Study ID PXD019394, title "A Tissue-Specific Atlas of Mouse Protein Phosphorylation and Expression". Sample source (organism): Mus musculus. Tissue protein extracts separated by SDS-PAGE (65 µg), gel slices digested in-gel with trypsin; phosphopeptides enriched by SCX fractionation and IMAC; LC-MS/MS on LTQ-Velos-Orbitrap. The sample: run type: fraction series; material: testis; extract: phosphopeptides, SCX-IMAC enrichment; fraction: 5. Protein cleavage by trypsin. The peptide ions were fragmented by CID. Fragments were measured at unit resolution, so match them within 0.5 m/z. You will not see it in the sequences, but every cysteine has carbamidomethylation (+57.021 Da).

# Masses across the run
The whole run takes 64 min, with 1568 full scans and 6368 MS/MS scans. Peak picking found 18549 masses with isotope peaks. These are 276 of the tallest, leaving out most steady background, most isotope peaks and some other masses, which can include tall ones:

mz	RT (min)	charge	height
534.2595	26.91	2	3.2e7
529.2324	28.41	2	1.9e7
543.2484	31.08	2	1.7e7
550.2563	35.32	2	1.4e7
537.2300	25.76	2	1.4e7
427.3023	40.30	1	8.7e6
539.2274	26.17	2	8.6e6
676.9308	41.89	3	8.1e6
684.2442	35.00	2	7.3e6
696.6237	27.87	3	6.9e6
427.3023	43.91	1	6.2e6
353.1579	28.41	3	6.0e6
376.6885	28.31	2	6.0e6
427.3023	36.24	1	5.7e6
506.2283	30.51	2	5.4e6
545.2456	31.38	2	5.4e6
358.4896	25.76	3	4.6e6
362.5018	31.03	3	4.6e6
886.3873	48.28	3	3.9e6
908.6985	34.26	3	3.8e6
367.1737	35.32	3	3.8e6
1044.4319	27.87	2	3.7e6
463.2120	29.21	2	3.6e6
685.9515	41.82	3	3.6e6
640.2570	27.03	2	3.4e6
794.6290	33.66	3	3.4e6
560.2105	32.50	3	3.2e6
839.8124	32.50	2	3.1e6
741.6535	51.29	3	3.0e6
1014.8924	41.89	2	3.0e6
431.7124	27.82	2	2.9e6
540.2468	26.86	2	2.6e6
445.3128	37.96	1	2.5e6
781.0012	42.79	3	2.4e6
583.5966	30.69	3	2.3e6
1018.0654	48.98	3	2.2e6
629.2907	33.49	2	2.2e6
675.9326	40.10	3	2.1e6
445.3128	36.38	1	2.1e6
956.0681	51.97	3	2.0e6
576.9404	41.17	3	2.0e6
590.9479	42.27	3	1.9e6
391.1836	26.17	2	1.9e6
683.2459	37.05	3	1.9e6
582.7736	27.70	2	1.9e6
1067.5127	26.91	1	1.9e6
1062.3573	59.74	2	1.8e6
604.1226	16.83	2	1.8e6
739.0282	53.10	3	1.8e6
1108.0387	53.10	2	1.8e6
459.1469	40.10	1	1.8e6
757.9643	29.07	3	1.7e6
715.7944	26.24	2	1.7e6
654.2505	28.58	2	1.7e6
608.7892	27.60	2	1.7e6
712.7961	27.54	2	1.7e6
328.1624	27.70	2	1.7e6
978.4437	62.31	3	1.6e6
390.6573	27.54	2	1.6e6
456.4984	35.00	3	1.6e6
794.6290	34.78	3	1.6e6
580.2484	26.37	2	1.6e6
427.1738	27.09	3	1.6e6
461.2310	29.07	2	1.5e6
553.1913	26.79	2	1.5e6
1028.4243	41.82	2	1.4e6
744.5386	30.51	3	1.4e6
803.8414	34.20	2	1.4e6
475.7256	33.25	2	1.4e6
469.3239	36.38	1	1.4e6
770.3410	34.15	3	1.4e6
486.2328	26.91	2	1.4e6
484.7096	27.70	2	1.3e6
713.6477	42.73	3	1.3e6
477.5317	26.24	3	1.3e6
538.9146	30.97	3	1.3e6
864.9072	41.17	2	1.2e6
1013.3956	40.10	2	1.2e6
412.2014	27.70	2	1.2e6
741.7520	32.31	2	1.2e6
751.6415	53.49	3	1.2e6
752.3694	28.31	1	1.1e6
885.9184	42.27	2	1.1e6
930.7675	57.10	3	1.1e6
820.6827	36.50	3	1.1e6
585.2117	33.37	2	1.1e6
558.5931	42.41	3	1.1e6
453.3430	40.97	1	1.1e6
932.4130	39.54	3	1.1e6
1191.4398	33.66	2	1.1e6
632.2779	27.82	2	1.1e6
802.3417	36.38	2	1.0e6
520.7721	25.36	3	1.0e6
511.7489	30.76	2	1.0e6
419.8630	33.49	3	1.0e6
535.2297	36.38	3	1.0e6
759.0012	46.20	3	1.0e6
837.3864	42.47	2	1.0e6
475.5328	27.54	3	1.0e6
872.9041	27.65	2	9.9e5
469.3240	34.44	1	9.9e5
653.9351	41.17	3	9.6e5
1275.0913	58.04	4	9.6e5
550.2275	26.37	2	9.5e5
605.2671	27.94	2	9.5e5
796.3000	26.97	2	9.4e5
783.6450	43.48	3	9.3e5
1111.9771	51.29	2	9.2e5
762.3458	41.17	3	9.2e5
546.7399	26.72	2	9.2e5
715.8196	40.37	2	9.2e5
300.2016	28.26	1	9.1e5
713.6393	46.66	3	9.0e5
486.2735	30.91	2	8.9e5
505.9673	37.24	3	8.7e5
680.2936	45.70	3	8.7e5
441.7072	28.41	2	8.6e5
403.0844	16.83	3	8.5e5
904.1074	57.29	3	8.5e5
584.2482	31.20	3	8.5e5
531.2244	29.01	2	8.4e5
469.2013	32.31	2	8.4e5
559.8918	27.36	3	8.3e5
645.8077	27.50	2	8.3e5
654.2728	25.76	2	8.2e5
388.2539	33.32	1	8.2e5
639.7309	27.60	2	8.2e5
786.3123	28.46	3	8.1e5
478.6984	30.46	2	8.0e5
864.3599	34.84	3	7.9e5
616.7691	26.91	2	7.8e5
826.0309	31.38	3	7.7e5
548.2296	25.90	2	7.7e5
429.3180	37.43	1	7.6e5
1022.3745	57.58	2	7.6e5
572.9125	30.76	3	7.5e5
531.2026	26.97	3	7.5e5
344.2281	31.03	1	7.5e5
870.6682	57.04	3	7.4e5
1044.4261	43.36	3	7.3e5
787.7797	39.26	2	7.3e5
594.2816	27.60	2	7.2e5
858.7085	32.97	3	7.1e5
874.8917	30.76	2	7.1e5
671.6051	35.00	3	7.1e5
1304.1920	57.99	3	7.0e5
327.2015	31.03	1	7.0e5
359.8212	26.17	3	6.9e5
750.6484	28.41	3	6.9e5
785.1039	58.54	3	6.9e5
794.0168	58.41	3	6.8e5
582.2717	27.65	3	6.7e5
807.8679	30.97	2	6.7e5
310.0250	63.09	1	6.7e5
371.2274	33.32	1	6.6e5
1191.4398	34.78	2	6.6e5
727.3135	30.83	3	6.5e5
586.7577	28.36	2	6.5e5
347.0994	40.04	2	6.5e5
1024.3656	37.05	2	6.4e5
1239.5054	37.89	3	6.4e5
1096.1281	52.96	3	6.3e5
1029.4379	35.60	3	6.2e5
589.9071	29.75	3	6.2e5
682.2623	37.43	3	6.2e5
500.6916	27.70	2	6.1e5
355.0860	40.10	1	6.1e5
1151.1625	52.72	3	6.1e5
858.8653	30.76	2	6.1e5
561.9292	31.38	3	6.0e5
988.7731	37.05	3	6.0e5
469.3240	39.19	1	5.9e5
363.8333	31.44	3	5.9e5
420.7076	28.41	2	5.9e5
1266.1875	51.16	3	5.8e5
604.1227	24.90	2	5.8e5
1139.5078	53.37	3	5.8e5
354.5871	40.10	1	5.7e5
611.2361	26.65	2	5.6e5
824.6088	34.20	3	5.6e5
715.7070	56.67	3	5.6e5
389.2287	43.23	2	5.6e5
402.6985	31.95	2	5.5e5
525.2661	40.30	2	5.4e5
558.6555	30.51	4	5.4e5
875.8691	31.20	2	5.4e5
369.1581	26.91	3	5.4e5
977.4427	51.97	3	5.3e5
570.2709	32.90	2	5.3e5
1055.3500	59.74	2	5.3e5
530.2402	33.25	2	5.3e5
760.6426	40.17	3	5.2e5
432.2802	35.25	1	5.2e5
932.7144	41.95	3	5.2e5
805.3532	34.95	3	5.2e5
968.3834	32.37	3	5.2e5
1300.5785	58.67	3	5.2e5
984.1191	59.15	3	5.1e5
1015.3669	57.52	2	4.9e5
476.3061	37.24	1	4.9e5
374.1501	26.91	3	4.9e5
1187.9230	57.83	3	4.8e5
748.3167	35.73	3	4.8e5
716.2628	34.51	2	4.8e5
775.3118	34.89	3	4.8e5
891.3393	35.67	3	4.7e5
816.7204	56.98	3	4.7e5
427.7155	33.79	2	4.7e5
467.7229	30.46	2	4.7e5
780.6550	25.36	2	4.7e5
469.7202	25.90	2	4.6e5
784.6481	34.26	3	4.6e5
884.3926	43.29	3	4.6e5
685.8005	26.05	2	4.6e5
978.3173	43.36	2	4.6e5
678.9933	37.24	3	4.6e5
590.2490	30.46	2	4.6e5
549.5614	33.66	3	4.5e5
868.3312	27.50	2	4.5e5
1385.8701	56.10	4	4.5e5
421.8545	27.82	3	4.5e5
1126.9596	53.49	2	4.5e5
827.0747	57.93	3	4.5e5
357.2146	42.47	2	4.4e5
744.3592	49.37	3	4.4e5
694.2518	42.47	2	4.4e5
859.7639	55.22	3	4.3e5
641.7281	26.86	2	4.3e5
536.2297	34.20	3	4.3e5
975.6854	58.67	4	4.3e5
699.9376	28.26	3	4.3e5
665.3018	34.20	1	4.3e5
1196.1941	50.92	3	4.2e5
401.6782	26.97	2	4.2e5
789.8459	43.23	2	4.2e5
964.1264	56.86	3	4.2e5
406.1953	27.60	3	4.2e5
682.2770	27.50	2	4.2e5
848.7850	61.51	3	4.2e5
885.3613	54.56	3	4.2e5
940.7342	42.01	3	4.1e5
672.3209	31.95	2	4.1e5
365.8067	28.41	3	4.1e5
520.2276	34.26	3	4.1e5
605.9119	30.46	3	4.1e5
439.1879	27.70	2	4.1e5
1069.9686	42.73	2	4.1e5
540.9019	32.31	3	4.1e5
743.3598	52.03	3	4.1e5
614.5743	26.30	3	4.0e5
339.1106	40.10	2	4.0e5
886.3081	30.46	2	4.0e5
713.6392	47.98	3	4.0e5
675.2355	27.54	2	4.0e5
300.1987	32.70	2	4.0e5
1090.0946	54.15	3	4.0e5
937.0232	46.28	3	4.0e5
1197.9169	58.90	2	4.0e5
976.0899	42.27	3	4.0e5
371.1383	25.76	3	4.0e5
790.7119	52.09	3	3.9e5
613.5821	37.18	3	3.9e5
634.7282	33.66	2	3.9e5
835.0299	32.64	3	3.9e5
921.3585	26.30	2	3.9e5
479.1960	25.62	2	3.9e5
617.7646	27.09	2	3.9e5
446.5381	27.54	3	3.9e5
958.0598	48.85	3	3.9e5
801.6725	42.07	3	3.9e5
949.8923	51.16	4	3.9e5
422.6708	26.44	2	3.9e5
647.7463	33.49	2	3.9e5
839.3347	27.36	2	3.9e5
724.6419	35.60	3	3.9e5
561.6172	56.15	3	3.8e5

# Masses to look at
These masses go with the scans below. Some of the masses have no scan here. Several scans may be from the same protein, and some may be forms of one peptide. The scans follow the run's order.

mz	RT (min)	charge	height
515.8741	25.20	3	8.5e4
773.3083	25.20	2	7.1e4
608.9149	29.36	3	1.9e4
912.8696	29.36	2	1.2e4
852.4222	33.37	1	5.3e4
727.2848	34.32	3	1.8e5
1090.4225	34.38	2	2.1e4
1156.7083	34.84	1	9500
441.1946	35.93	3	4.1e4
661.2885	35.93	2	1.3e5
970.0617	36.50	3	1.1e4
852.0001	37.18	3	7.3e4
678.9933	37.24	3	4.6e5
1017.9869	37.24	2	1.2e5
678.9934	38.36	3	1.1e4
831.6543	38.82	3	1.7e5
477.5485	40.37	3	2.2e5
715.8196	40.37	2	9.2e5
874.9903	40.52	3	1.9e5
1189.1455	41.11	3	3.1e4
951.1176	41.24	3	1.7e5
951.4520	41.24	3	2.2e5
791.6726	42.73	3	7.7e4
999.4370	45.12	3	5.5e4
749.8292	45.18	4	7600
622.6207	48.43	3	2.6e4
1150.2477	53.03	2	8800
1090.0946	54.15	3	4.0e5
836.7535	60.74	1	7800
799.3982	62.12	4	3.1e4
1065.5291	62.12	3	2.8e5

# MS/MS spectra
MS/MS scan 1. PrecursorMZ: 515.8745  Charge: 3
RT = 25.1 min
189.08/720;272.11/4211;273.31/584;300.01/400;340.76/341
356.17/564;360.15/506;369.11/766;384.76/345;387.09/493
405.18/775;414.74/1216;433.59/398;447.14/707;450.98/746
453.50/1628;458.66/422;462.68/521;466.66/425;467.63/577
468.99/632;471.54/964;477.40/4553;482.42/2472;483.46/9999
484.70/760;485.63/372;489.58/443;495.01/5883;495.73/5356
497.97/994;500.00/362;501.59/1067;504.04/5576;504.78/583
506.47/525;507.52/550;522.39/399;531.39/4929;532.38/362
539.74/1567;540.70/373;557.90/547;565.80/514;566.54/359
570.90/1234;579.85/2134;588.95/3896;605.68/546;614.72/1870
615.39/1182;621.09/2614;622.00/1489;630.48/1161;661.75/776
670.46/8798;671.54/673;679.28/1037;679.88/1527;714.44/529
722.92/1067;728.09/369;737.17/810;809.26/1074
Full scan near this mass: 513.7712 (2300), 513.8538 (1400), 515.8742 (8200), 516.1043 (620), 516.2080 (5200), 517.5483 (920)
Ranked matches:
1) TSES(+79.97)PARGPSGS(+79.97)PR 0.98
Source protein: Cytoplasmic dynein 1 light intermediate chain 2 (Dync1li2, Q6PDL0)
Ion assignments:
y2 272.11
b3-H2O 300.01
b7-H3PO4^2 356.17
y7^2 369.11
b8-H3PO4^2 384.76
b4-H3PO4 387.09
b7^2 405.18
precursor-H3PO4^3 483.46
y4 495.73
y10^2 531.39
b12-H3PO4^2 588.95
y11^2 614.72
y12^2 679.28
y13^2 722.92
y7 737.17
b7 809.26

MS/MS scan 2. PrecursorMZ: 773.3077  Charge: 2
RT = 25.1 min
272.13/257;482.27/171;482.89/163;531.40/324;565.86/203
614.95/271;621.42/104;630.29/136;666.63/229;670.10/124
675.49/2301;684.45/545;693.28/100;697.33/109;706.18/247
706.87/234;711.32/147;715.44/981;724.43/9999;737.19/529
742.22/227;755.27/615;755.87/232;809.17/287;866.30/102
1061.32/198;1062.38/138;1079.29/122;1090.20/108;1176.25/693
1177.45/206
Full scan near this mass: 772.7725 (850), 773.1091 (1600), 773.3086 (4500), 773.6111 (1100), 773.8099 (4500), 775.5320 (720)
The same neutral mass as scan 1, at another charge and at about the same time. Shared peaks include scan 1's b7, y2, y7, y10^2 and y11^2.
Ranked matches:
1) TSES(+79.97)PARGPSGS(+79.97)PR 0.95
Source protein: Cytoplasmic dynein 1 light intermediate chain 2 (Dync1li2, Q6PDL0)
Ion assignments:
y2 272.13
y10^2 531.40
y11^2 614.95
b7-H3PO4 711.32
precursor-H3PO4^2 724.43
y7 737.19
b7 809.17
b12-H3PO4 1176.25

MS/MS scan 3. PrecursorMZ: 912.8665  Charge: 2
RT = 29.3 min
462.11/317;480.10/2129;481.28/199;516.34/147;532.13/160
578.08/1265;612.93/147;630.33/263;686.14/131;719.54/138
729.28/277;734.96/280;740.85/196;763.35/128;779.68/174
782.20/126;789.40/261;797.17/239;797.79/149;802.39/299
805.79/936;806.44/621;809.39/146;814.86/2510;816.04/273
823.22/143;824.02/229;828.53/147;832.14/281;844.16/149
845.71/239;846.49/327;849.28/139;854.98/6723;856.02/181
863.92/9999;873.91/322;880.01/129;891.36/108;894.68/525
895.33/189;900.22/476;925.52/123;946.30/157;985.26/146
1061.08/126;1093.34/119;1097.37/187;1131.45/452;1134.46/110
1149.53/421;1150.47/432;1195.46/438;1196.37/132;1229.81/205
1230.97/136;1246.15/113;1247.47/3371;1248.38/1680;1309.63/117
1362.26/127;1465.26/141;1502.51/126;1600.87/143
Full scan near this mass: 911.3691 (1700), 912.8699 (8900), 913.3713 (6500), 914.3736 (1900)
Ranked matches:
1) HS(+79.97)ASDPGPAPVVNSS(+79.97)SR 0.25
2) HS(+79.97)ASDPGPAPVVNS(+79.97)SSR 0.20
3) HSAS(+79.97)DPGPAPVVNSS(+79.97)SR 0.15
4) HS(+79.97)ASDPGPAPVVNSSS(+79.97)R 0.15
5) something unlisted 0.25
The fragments leave the site open.
Source protein: Transport and Golgi organization protein 1 homolog (Mia3, Q8BI84), if the peptide is right
Ion assignments (first sequence):
b5-H3PO4 480.10
b5-H3PO4 13C 481.28
b5 578.08
y5 630.33
y6 729.28
b9-H3PO4 802.39
precursor-H3PO4^2 863.92
b9 900.22
y12-H3PO4 1149.53
y11 1150.47
b12 1195.46
b12 13C 1196.37
y12 1247.47
y12 13C 1248.38

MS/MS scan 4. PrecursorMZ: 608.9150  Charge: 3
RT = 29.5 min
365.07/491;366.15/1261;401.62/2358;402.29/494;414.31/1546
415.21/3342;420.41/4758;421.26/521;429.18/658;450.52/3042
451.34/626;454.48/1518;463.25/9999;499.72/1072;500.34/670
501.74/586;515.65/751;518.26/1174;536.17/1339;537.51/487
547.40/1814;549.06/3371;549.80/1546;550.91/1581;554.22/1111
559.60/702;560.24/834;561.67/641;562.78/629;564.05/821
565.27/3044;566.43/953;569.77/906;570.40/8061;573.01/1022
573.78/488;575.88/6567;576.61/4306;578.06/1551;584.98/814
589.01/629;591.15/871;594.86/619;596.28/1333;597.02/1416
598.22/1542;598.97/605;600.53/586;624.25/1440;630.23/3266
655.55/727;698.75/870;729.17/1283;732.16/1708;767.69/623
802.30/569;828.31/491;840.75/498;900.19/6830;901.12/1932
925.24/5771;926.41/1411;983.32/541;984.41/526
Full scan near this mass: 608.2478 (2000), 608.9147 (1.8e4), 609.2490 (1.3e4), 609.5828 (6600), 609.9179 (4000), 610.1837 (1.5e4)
Ranked matches:
1) HS(+79.97)ASDPGPAPVVNSSS(+79.97)R 0.35
2) HS(+79.97)ASDPGPAPVVNSS(+79.97)SR 0.30
3) HSAS(+79.97)DPGPAPVVNSSS(+79.97)R 0.15
4) HSAS(+79.97)DPGPAPVVNSS(+79.97)SR 0.10
The fragments leave the site open.
Source protein: Transport and Golgi organization protein 1 homolog (Mia3, Q8BI84)
Ion assignments (first sequence):
b9-H3PO4^2 401.62
b8^2 415.21
y3 429.18
b9^2 or b10-H3PO4^2 450.52
y8^2 or b4 463.25
y10^2 547.40
b11^2 or b12-H3PO4^2 549.06
y11^2 575.88
precursor-H3PO4^3 576.61
b5 578.06
b12^2 598.22
y12^2 624.25
y5 630.23
b14^2 698.75
y6 729.17
b7 732.16
b9-H3PO4 802.30
y7 828.31
b9 900.19
b9 13C 901.12
y8 925.24
y8 13C 926.41

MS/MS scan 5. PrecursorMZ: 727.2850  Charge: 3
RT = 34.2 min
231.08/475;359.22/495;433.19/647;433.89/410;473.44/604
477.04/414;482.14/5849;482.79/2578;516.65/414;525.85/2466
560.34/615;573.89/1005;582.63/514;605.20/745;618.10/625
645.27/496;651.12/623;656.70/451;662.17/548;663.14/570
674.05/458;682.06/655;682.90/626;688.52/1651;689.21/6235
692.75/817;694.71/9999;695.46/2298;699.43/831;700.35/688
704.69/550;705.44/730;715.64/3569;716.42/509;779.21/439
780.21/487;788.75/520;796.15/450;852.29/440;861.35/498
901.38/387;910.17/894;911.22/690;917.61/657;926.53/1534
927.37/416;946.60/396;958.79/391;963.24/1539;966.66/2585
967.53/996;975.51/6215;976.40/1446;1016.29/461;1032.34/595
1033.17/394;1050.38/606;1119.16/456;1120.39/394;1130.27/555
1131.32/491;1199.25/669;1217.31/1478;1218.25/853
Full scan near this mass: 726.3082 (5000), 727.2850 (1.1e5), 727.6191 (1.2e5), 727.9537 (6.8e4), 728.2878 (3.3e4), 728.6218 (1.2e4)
Ranked matches:
1) TEMDKS(+79.97)PFNSPS(+79.97)PQDSPR 0.95
Source protein: Nuclear factor 1 C-type (Nfic, P70255)
Ion assignments:
b2 231.08
y3 359.22
y8-H3PO4^2 433.19
b4 477.04
y8^2 482.14
y9^2 525.85
b10-H3PO4^2 560.34
y10-H2O^2 573.89
y10^2 582.63
b5 605.20
b12-H3PO4^2 692.75
precursor-H3PO4^3 694.71
y6 699.43
y12^2 704.69
y15^2 910.17
y16-H3PO4^2 926.53
y8 963.24
y16-H2O^2 or y16-NH3^2 966.66
y16^2 975.51
b8 1016.29
y9 1050.38
b9 1130.27
b9 13C 1131.32
b10 1217.31
b10 13C 1218.25

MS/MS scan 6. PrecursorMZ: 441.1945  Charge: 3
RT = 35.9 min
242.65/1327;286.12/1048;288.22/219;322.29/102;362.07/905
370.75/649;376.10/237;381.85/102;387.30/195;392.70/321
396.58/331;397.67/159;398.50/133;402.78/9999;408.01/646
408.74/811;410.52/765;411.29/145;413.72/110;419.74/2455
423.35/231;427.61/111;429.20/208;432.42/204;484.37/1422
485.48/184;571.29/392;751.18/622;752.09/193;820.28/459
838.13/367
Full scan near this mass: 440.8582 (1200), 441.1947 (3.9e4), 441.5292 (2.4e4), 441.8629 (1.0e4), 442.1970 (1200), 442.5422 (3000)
Ranked matches:
1) S(+79.97)RS(+79.97)PYSPVLR 0.95
Source protein: Cyclin-dependent kinase 13 (Cdk13, Q69ZA1)
Ion assignments:
y4^2 242.65
y5^2 286.12
y2 288.22
b6-H3PO4^2 370.75
b5^2 376.10
y3 387.30
precursor-H3PO4^3 408.74
b6^2 419.74
y4 484.37
y4 13C 485.48
y5 571.29
b5 751.18
b5 13C 752.09
b6-H2O 820.28
b6 838.13

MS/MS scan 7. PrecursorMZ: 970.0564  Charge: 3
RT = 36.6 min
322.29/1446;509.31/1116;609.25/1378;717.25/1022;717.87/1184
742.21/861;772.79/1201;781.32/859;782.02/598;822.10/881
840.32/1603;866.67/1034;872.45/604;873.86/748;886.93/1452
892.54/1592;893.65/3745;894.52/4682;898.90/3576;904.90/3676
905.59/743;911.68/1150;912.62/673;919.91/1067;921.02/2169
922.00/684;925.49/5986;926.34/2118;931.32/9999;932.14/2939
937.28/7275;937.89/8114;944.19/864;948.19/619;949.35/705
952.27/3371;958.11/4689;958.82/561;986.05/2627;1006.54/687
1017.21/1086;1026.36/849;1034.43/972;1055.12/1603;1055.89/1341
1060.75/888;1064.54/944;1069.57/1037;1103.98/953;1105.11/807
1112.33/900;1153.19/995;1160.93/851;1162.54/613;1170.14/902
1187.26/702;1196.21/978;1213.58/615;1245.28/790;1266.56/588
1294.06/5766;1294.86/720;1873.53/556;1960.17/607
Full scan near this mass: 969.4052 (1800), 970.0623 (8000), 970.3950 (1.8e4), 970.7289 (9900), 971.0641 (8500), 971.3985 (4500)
Ranked matches:
1) VDSSTNS(+79.97)S(+79.97)PSPQQSESLSPAHTSDFR 0.35
2) VDS(+79.97)STNSS(+79.97)PSPQQSESLSPAHTSDFR 0.15
3) VDSS(+79.97)TNSS(+79.97)PSPQQSESLSPAHTSDFR 0.15
4) VDSST(+79.97)NSS(+79.97)PSPQQSESLSPAHTSDFR 0.05
5) something unlisted 0.30
The fragments leave the site open.
Source protein: B-cell CLL/lymphoma 7 protein family member B (Bcl7b, Q921K9), if the peptide is right
Ion assignments (first sequence):
y2 322.29
y9^2 509.31
y11^2 609.25
y13^2 717.25
y14^2 781.32
b8-H3PO4 840.32
y16^2 893.65
y24^3 898.90
y18^2 986.05
b9-H2O or y9 1017.21
y19^2 1069.57
y20-H3PO4^2 1103.98
y20^2 1153.19
y21-H3PO4^2 1160.93
b23-H3PO4^2 1187.26
b24-H3PO4^2 1245.28
b24^2 1294.06

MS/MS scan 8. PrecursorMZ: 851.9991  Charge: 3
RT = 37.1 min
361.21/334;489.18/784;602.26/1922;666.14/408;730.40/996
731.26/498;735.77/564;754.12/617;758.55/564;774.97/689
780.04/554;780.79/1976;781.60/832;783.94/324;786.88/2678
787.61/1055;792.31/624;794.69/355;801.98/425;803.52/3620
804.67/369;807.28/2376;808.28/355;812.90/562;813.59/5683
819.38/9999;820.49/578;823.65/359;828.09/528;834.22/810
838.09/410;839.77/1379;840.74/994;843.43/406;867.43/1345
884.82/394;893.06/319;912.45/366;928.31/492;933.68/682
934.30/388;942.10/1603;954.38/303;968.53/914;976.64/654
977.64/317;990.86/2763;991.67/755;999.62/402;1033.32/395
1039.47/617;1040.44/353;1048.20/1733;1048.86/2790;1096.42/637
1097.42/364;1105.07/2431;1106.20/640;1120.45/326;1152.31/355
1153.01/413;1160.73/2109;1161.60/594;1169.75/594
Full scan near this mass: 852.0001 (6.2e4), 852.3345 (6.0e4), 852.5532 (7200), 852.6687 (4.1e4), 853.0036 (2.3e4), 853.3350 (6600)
Ranked matches:
1) SEELDNS(+79.97)S(+79.97)SDDEDKLQIQEGR 0.65
2) SEELDNSS(+79.97)S(+79.97)DDEDKLQIQEGR 0.15
3) SEELDNS(+79.97)SS(+79.97)DDEDKLQIQEGR 0.15
The fragments leave the site open.
Source protein: Probable helicase senataxin (Setx, A2AKX3)
Ion assignments (first sequence):
y3 361.21
y4 489.18
y5 602.26
y6 730.40
y6 13C 731.26
b13^2 792.31
b14-H3PO4^2 807.28
precursor-H3PO4^3 819.38
y7 843.43
y15-H3PO4^2 884.82
y16-H3PO4^2 942.10
y16^2 990.86
b17^2 1033.32
y17^2 or b18-H3PO4^2 1048.20
y18^2 1105.07
y19-H3PO4^2 1120.45

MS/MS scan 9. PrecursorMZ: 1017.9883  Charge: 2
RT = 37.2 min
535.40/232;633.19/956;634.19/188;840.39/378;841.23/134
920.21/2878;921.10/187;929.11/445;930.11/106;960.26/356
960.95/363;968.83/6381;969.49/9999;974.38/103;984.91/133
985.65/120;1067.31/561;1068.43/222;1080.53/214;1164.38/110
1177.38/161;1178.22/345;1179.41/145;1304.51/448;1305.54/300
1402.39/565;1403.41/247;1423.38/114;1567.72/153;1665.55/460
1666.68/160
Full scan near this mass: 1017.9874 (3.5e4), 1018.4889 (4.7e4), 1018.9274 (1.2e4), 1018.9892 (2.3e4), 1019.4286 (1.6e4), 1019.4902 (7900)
Ranked matches:
1) ILQEKLDQPVS(+79.97)APPS(+79.97)PR 0.99
Source protein: Coiled-coil domain-containing protein 6 (Ccdc6, D3YZP9)
Ion assignments:
y5-H3PO4 535.40
y5 633.19
y5 13C 634.19
b7 840.39
b7 13C 841.23
precursor-H3PO4^2 969.49
y9 1067.31
y9 13C 1068.43
y10-H2O 1177.38
b12-H3PO4 1304.51
b12-H3PO4 13C 1305.54
b15-H3PO4 1665.55
b15-H3PO4 13C 1666.68

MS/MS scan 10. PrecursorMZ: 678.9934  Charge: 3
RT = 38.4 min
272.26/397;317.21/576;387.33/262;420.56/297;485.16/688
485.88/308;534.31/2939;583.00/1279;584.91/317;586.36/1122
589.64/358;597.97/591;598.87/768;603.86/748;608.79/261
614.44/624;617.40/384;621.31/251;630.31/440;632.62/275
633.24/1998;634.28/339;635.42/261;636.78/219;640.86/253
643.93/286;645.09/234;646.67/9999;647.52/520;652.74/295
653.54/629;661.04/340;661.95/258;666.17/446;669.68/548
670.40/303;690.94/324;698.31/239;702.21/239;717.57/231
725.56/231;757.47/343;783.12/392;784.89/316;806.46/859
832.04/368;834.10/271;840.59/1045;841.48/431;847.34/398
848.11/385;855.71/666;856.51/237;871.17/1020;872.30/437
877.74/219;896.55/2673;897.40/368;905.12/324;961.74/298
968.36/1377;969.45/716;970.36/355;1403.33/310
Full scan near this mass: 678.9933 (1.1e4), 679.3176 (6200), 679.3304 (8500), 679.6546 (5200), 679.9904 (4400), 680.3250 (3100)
Ranked matches:
1) ILQEKLDQPVS(+79.97)APPS(+79.97)PR 0.99
Source protein: Coiled-coil domain-containing protein 6 (Ccdc6, D3YZP9)
Ion assignments:
y2 272.26
y7-H3PO4^2 387.33
y9^2 534.31
b10^2 583.00
b11-H3PO4^2 617.40
y5 633.24
y5 13C 634.28
precursor-H3PO4^3 646.67
b12-H3PO4^2 652.74
b6 725.56
b7 or y14^2 840.59
y7 871.17
y15^2 905.12
b8 968.36

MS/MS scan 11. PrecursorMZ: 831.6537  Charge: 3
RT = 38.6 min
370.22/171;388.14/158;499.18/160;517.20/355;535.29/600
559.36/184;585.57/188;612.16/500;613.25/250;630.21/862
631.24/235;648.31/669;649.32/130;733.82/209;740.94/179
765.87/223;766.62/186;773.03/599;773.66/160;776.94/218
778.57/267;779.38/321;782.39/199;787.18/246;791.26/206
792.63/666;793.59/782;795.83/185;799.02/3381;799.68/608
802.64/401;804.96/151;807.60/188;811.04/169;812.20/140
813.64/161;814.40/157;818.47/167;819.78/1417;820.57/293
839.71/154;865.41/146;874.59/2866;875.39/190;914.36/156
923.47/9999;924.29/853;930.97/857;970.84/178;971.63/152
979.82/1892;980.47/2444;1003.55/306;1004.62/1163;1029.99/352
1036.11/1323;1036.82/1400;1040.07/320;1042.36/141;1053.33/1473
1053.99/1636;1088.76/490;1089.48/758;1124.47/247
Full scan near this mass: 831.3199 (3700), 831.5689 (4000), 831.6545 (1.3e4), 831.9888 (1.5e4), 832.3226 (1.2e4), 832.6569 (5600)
Ranked matches:
1) ASSAAFLPS(+79.97)DS(+79.97)EEGEEERPSHT 0.30
2) ASSAAFLPS(+79.97)DSEEGEEERPSHT(+79.97) 0.15
3) ASSAAFLPSDS(+79.97)EEGEEERPSHT(+79.97) 0.15
4) ASSAAFLPS(+79.97)DSEEGEEERPS(+79.97)HT 0.15
5) something unlisted 0.25
The fragments leave the site open.
Source protein: Meiosis 1 arrest protein (M1ap, Q9Z0E1), if the peptide is right
Ion assignments (first sequence):
b6-H2O 517.20
b6 535.29
b7-H2O 630.21
b7-H2O 13C 631.24
b7 648.31
b7 13C 649.32
y12^2 733.82
y13^2 791.26
precursor-H3PO4^3 799.02
b15^2 819.78
y15-H3PO4^2 or y14^2 874.59
y15^2 923.47
y16-H3PO4^2 930.97
y16^2 979.82
y17-H3PO4^2 1004.62
y18-H3PO4^2 1040.07
y17^2 1053.33
y19^2 1124.47

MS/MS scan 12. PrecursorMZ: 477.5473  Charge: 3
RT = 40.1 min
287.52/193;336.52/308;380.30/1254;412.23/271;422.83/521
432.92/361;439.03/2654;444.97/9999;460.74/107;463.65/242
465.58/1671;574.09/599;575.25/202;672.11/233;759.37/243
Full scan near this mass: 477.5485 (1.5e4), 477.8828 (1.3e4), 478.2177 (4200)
Ranked matches:
1) HS(+79.97)SIS(+79.97)PSTLTLK 0.40
2) HSS(+79.97)IS(+79.97)PSTLTLK 0.30
3) HS(+79.97)S(+79.97)ISPSTLTLK 0.20
The fragments leave the site open.
Source protein: Cyclin-dependent kinase 13 (Cdk13, Q69ZA1)
Ion assignments (first sequence):
b5-H3PO4^2 287.52
y7^2 380.30
precursor-H3PO4^3 444.97
y8^2 463.65
b5-H3PO4 574.09
b5 672.11
y7 759.37

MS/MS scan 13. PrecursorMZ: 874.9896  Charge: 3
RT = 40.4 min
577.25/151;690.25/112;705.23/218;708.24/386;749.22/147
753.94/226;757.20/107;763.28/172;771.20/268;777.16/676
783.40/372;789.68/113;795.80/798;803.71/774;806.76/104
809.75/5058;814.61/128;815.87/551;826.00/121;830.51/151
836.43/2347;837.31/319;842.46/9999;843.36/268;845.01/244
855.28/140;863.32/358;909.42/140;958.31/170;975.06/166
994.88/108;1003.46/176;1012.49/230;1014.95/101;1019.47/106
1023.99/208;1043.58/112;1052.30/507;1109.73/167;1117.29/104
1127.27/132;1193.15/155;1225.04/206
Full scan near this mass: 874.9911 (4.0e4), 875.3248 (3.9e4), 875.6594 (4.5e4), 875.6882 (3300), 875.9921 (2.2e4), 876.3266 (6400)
Ranked matches:
1) AS(+79.97)PALGS(+79.97)GHHDGSGDS(+79.97)LEMSSLDR 0.45
2) AS(+79.97)PALGSGHHDGS(+79.97)GDS(+79.97)LEMSSLDR 0.35
3) AS(+79.97)PALGS(+79.97)GHHDGS(+79.97)GDSLEMSSLDR 0.05
4) something unlisted 0.15
The fragments leave the site open.
Source protein: Mitochondrial import receptor subunit TOM70 (Tomm70, Q9CZW5)
Ion assignments (first sequence):
b15-H3PO4^2 705.23
b15^2 753.94
b8-H2O 783.40
y22^3 795.80
precursor-H3PO4^3 842.46
b17-H3PO4^2 845.01
y19^2 1052.30
b23^2 1225.04

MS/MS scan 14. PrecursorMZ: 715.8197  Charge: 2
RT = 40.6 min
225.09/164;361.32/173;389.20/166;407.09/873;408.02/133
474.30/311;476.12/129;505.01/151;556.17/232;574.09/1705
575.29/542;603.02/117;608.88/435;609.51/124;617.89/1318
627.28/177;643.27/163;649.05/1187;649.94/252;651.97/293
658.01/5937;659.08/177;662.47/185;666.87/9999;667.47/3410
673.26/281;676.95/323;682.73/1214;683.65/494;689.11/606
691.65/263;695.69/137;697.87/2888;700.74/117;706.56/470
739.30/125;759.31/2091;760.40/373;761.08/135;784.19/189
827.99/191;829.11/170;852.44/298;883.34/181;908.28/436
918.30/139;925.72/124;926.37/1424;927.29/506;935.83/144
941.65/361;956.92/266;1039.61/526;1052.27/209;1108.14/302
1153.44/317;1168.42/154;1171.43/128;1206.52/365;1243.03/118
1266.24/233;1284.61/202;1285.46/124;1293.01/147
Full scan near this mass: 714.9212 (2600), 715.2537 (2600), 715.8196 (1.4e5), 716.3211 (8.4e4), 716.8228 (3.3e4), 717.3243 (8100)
Ranked matches:
1) HSS(+79.97)IS(+79.97)PSTLTLK 0.90
2) HS(+79.97)SIS(+79.97)PSTLTLK 0.05
The fragments leave the site open.
Source protein: Cyclin-dependent kinase 13 (Cdk13, Q69ZA1)
Ion assignments (first sequence):
b4-H3PO4 407.09
b4-H3PO4 13C 408.02
y4 474.30
b5-H3PO4 574.09
y5 575.29
precursor-H3PO4^2 666.87
y7 759.31
y7 13C 760.40
y8 926.37
y8 13C 927.29
y9-H3PO4 941.65
y9 1039.61
b9-H2O 1052.27
b10-H2O 1153.44
b10 1171.43
y10 1206.52
b11 1284.61
b11 13C 1285.46

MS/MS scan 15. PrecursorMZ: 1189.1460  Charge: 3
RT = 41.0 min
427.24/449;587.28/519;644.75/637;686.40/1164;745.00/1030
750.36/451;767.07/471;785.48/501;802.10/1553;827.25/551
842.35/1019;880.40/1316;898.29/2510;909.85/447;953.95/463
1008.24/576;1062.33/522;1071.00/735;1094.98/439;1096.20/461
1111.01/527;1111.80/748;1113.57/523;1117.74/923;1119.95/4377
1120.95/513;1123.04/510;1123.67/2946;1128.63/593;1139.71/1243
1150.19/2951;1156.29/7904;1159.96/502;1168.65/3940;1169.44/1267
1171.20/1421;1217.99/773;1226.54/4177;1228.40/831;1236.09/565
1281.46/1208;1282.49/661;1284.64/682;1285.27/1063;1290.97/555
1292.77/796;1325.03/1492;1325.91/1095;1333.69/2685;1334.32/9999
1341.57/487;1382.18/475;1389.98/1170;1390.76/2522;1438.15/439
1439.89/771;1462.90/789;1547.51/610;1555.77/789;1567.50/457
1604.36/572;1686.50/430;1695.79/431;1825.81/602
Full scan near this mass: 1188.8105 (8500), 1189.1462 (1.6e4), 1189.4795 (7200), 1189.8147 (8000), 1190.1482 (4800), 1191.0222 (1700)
Ranked matches:
1) DLQGEEIISQDPS(+79.97)SS(+79.97)ESNAEDSEDGVTSHVSR with an M+1 precursor 0.30
2) DLQGEEIISQDPS(+79.97)S(+79.97)SESNAEDSEDGVTSHVSR with an M+1 precursor 0.25
3) DLQGEEIISQDPSS(+79.97)S(+79.97)ESNAEDSEDGVTSHVSR with an M+1 precursor 0.20
4) DLQGEEIISQDPSSS(+79.97)ES(+79.97)NAEDSEDGVTSHVSR with an M+1 precursor 0.05
5) something unlisted 0.20
The fragments leave the site open.
Source protein: Fanconi anemia group D2 protein homolog (Fancd2, Q80V62)
Ion assignments (first sequence):
y11^2 587.28
y12^2 644.75
y6 686.40
y14^2 745.00
y15^2 802.10
y8 842.35
b8-H2O 880.40
b8 898.29
y17^2 909.85
y27^3 1008.24
b10 1113.57
y21-H3PO4^2 or y20^2 1119.95
precursor-H3PO4^3 1156.29
y21-H2O^2 1159.96
y21^2 1168.65
y22^2 1226.54
b11 1228.40
y23-H2O^2 1281.46
y24-H3PO4^2 1285.27
y24-H2O^2 1325.03
y24^2 1334.32
y25^2 or b25^2 1390.76
y26-H2O^2 1438.15
b26^2 1439.89
y29-H3PO4^2 1555.77
b31^2 1695.79

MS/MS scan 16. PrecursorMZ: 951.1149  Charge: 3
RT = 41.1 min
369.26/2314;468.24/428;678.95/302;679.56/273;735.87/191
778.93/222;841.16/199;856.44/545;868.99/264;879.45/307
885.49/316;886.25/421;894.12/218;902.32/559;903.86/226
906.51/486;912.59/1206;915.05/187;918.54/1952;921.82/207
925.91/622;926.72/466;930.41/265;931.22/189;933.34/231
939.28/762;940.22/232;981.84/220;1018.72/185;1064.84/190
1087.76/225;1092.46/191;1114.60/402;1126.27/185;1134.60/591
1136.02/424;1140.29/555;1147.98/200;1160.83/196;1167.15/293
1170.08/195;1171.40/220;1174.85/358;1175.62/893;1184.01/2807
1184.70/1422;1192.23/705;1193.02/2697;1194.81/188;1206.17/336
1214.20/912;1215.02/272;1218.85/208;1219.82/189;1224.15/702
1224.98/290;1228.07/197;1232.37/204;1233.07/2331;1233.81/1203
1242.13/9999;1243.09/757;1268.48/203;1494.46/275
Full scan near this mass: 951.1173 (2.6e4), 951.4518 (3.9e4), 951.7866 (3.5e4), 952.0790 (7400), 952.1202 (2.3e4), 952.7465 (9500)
Ranked matches:
1) AVSS(+79.97)PPTS(+79.97)PRPGSAATISSSASNIVPPR 0.55
2) AVS(+79.97)SPPTS(+79.97)PRPGSAATISSSASNIVPPR 0.15
3) AVSS(+79.97)PPT(+79.97)SPRPGSAATISSSASNIVPPR 0.10
4) something unlisted 0.20
The fragments leave the site open.
Source protein: Signal recognition particle subunit SRP72 (Srp72, F8VQC1), if the peptide is right
Ion assignments (first sequence):
y3 369.26
y4 468.24
y18^2 856.44
b9-H3PO4 886.25
b18^2 912.59
precursor-H3PO4^3 918.54
y11 1114.60
b23^2 1136.02
b10 1140.29
b24-NH3^2 or b24-H2O^2 1184.01
b25-H3PO4^2 or b24^2 1193.02
y24^2 1214.20
b25-H2O^2 1233.07
b25^2 1242.13

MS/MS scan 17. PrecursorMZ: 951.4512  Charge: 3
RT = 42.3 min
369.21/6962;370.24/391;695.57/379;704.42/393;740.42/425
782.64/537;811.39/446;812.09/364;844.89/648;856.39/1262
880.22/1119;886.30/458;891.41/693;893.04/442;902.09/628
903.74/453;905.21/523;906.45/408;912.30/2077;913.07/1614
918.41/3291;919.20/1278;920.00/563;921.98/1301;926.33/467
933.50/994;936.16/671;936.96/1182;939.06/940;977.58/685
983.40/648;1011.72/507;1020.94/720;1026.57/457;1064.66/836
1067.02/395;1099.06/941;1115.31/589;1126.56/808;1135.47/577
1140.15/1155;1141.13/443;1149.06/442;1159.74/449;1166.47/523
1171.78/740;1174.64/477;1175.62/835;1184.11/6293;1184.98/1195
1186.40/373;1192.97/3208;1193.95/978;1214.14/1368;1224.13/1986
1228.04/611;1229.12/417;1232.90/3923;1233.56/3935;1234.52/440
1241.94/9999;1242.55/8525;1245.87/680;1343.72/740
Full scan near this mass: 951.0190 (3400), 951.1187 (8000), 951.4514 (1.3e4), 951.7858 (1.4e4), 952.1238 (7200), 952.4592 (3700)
Ranked matches: no peptide assigned

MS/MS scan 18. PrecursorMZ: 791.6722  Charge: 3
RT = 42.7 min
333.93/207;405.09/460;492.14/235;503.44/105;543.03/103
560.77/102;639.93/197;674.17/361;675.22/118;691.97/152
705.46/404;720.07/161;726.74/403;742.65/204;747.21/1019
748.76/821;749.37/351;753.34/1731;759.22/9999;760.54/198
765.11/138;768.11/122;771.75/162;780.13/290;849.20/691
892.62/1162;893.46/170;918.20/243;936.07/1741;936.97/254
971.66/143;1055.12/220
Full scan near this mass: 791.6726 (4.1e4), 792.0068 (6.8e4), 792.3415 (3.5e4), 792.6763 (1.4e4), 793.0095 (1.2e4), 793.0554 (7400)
Ranked matches:
1) S(+79.97)PS(+79.97)ASSLSSMSSVASSVSSKPSR 0.80
2) S(+79.97)PSAS(+79.97)SLSSMSSVASSVSSKPSR 0.05
3) something unlisted 0.15
The fragments leave the site open.
Source protein: CAP-Gly domain-containing linker protein 1 (Clip1, Q922J3)
Ion assignments (first sequence):
b3-H3PO4 333.93
b4-H3PO4 405.09
b5-H3PO4 492.14
y14^2 705.46
y15^2 748.76
precursor-H3PO4^3 759.22
y18^2 892.62
y19^2 936.07

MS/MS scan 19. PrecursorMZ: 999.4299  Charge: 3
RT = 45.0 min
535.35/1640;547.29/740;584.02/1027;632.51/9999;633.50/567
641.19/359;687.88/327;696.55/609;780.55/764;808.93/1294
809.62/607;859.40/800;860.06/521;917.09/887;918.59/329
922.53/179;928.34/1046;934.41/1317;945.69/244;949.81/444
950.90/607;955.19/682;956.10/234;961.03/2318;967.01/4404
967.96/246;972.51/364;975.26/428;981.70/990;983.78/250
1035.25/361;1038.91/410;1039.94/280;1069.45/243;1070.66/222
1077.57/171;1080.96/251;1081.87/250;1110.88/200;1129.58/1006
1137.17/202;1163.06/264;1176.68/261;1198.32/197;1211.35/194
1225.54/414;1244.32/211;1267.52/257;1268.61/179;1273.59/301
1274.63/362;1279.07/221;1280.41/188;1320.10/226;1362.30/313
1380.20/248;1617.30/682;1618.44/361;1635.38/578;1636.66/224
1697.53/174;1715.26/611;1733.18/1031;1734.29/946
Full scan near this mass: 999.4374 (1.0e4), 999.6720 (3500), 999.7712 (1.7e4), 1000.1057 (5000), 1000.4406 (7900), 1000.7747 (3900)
Ranked matches:
1) EDLS(+79.97)DVT(+79.97)DEDTGPAQPPPPSKLPGAFR 0.90
Source protein: Rab-like protein 6 (Rabl6, Q5U3K5)
Ion assignments:
y10^2 535.35
y5 547.29
y11^2 584.02
y12^2 632.51
b6-H3PO4 641.19
y13^2 696.55
y16^2 808.93
y17^2 859.40
y18^2 917.09
precursor-H3PO4^3 967.01
y9 972.51
y19^2 981.70
b8 1035.25
y10 1069.45
y21^2 1129.58
b22-H3PO4^2 1176.68
y24^2 1320.10

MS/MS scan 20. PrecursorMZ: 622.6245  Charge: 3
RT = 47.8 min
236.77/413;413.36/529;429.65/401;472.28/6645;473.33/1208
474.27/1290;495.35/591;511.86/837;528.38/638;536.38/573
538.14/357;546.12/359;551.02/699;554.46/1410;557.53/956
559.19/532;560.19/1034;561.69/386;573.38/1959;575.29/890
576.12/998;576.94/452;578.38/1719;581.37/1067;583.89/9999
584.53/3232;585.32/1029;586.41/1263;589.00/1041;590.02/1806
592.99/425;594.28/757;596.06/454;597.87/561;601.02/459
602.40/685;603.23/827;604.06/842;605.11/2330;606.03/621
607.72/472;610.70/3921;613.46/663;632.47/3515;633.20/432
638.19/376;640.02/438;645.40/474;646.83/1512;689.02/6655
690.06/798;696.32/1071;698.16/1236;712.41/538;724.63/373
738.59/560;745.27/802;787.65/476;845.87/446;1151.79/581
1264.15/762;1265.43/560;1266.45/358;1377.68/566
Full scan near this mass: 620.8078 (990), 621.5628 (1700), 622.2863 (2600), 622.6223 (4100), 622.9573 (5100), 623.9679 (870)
Ranked matches: no reliable match

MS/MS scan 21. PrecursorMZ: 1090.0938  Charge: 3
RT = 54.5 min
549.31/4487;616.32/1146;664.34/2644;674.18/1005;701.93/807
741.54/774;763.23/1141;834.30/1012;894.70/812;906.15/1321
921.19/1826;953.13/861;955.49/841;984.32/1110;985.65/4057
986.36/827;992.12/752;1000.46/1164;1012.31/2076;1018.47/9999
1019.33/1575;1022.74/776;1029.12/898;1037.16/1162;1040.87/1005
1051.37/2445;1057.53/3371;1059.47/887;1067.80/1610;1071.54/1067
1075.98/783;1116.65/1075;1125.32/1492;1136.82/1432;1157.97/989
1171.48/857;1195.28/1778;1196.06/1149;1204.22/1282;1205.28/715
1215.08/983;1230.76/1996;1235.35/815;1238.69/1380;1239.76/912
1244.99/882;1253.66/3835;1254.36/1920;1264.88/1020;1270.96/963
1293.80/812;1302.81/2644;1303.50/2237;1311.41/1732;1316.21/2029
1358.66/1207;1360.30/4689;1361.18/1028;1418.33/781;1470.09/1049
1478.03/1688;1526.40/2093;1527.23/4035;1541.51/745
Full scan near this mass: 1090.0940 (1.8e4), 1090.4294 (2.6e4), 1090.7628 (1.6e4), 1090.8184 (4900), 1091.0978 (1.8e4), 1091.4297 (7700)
Ranked matches:
1) S(+79.97)AVHYDEDSGS(+79.97)EEETLQYFSAVDPNYR 0.25
2) S(+79.97)AVHYDEDSGSEEET(+79.97)LQYFSAVDPNYR 0.15
3) SAVHYDEDS(+79.97)GS(+79.97)EEETLQYFSAVDPNYR 0.10
4) S(+79.97)AVHYDEDS(+79.97)GSEEETLQYFSAVDPNYR 0.10
5) something unlisted 0.40
The fragments leave the site open.
Source protein: Autophagy-related protein 2 homolog B (Atg2b, Q80XK6), if the peptide is right
Ion assignments (first sequence):
y4 549.31
y10^2 616.32
y5 664.34
y6 763.23
y7 834.30
b16^2 955.49
b9-H3PO4 986.36
precursor-H3PO4^3 1057.53
y19^2 1136.82
b21^2 1253.66
b22-H3PO4^2 1254.36
y22^2 1316.21
b24-H3PO4^2 or b23^2 1360.30

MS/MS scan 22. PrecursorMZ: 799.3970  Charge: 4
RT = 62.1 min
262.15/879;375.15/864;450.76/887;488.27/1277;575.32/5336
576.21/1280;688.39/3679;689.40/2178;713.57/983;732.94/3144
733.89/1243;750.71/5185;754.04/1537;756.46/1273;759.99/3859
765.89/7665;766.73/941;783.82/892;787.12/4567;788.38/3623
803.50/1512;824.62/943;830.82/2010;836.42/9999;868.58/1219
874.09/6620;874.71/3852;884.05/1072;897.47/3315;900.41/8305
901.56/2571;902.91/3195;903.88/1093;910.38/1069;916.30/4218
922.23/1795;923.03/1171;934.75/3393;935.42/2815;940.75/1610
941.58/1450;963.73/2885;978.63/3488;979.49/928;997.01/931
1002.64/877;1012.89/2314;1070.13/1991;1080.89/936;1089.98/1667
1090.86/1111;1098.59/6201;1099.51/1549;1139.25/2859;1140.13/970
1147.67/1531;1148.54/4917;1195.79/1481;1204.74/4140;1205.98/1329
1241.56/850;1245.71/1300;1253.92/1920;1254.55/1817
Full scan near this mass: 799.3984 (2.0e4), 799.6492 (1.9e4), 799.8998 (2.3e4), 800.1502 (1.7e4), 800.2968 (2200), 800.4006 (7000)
Ranked matches:
1) ATEEPS(+79.97)GTGSDELIKSDQVNGVLVLSLLDK 0.40
2) ATEEPSGTGS(+79.97)DELIKSDQVNGVLVLSLLDK 0.20
3) AT(+79.97)EEPSGTGSDELIKSDQVNGVLVLSLLDK 0.15
4) ATEEPSGT(+79.97)GSDELIKSDQVNGVLVLSLLDK 0.15
The fragments leave the site open.
Source protein: Caveolae-associated protein 1 (Cavin1, O54724)
Ion assignments (first sequence):
y2 262.15
y3 375.15
y4 488.27
y5 575.32
y5 13C 576.21
y6 688.39
y6 13C 689.40
y7 787.12
y8 900.41
y8 13C 901.56
b9 910.38
y26^3 922.23
b18^2 or b19-H3PO4^2 963.73
b19^2 1012.89
b20^2 1070.13
b21^2 1098.59
b23^2 1204.74
y24-H2O^2 or b12 1241.56
b24^2 1253.92

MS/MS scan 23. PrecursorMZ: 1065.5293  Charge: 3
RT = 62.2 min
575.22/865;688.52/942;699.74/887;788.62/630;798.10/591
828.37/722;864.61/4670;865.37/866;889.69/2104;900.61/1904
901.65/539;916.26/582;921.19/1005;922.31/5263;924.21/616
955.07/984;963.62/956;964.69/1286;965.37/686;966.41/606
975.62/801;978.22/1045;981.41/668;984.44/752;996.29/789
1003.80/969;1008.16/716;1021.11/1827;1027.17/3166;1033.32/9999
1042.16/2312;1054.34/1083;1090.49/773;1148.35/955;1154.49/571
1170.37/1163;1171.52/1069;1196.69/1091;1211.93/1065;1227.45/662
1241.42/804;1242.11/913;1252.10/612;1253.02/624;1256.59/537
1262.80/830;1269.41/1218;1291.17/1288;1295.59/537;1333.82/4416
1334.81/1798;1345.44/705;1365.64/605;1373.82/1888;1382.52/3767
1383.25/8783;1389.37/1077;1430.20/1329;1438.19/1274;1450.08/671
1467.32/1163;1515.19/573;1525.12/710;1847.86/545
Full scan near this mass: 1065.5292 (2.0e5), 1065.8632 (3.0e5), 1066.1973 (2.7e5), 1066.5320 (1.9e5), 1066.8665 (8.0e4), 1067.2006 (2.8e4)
Ranked matches:
1) ATEEPS(+79.97)GTGSDELIKSDQVNGVLVLSLLDK 0.45
2) ATEEPSGT(+79.97)GSDELIKSDQVNGVLVLSLLDK 0.25
3) ATEEPSGTGS(+79.97)DELIKSDQVNGVLVLSLLDK 0.20
The fragments leave the site open.
Source protein: Caveolae-associated protein 1 (Cavin1, O54724)
Ion assignments (first sequence):
y5 575.22
b15^2 798.10
y16^2 864.61
y17^2 921.19
y26^3 922.31
b19-H3PO4^2 or b18^2 963.62
y9-H2O 981.41
b19-H2O^2 1003.80
y28^3 1008.16
b20-H3PO4^2 1021.11
precursor-H3PO4^3 1033.32
y19^2 1042.16
y20-H2O^2 1090.49
b22^2 1148.35
y11 1170.37
y24-H2O^2 or b12 1241.42
y12 1269.41
y25^2 1333.82
y26^2 1382.52
y27-H2O^2 1438.19
b14 or b28^2 1467.32

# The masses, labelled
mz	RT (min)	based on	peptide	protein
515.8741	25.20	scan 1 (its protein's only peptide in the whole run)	TSES(+79.97)PARGPSGS(+79.97)PR	Dync1li2 (rests on one peptide)
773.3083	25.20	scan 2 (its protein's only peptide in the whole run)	TSES(+79.97)PARGPSGS(+79.97)PR	Dync1li2 (rests on one peptide)
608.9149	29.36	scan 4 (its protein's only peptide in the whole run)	HS(+79.97)ASDPGPAPVVNSSS(+79.97)R (site uncertain)	Mia3 (rests on one peptide)
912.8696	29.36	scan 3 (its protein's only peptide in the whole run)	HS(+79.97)ASDPGPAPVVNSS(+79.97)SR (only a guess)	Mia3, if the peptide is right (rests on one peptide)
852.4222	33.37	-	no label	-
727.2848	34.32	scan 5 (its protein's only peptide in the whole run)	TEMDKS(+79.97)PFNSPS(+79.97)PQDSPR	Nfic (rests on one peptide)
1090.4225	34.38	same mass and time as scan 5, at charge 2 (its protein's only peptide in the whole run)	TEMDKS(+79.97)PFNSPS(+79.97)PQDSPR	Nfic (rests on one peptide)
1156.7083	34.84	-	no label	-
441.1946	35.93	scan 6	S(+79.97)RS(+79.97)PYSPVLR	Cdk13
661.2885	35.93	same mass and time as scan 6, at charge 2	S(+79.97)RS(+79.97)PYSPVLR	Cdk13
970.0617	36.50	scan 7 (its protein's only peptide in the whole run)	VDSSTNS(+79.97)S(+79.97)PSPQQSESLSPAHTSDFR (only a guess)	Bcl7b, if the peptide is right (rests on one peptide)
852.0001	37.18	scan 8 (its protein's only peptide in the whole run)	SEELDNS(+79.97)S(+79.97)SDDEDKLQIQEGR (site uncertain)	Setx (rests on one peptide)
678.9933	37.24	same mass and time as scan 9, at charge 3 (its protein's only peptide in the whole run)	ILQEKLDQPVS(+79.97)APPS(+79.97)PR	Ccdc6 (rests on one peptide)
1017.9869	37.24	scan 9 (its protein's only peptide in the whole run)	ILQEKLDQPVS(+79.97)APPS(+79.97)PR	Ccdc6 (rests on one peptide)
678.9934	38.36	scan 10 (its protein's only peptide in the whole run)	ILQEKLDQPVS(+79.97)APPS(+79.97)PR	Ccdc6 (rests on one peptide)
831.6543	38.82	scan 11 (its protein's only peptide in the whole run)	ASSAAFLPS(+79.97)DS(+79.97)EEGEEERPSHT (only a guess)	M1ap, if the peptide is right (rests on one peptide)
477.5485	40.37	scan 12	HS(+79.97)SIS(+79.97)PSTLTLK (site uncertain)	Cdk13
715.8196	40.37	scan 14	HSS(+79.97)IS(+79.97)PSTLTLK (site uncertain)	Cdk13
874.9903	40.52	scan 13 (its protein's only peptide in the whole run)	AS(+79.97)PALGS(+79.97)GHHDGSGDS(+79.97)LEMSSLDR (site uncertain)	Tomm70 (rests on one peptide)
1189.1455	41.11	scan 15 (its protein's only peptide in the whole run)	DLQGEEIISQDPS(+79.97)SS(+79.97)ESNAEDSEDGVTSHVSR with an M+1 precursor (site uncertain)	Fancd2 (rests on one peptide)
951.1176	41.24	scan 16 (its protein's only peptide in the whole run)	AVSS(+79.97)PPTS(+79.97)PRPGSAATISSSASNIVPPR (uncertain)	Srp72, if the peptide is right (rests on one peptide)
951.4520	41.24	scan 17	no label	-
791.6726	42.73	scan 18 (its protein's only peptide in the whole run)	S(+79.97)PS(+79.97)ASSLSSMSSVASSVSSKPSR (site uncertain)	Clip1 (rests on one peptide)
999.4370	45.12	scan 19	EDLS(+79.97)DVT(+79.97)DEDTGPAQPPPPSKLPGAFR	Rabl6
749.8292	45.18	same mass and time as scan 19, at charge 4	EDLS(+79.97)DVT(+79.97)DEDTGPAQPPPPSKLPGAFR	Rabl6
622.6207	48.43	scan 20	no label	-
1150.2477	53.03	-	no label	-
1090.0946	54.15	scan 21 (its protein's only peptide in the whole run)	S(+79.97)AVHYDEDSGS(+79.97)EEETLQYFSAVDPNYR (only a guess)	Atg2b, if the peptide is right (rests on one peptide)
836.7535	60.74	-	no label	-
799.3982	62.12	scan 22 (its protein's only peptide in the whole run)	ATEEPS(+79.97)GTGSDELIKSDQVNGVLVLSLLDK (site uncertain)	Cavin1 (rests on one peptide)
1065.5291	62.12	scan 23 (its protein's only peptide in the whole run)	ATEEPS(+79.97)GTGSDELIKSDQVNGVLVLSLLDK (site uncertain)	Cavin1 (rests on one peptide)

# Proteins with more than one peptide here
- Scans 6, 12 and 14: 2 peptides of Cyclin-dependent kinase 13 (Cdk13, Q69ZA1). These scans cover residues 396-405 and 436-447 of its 1511 residues.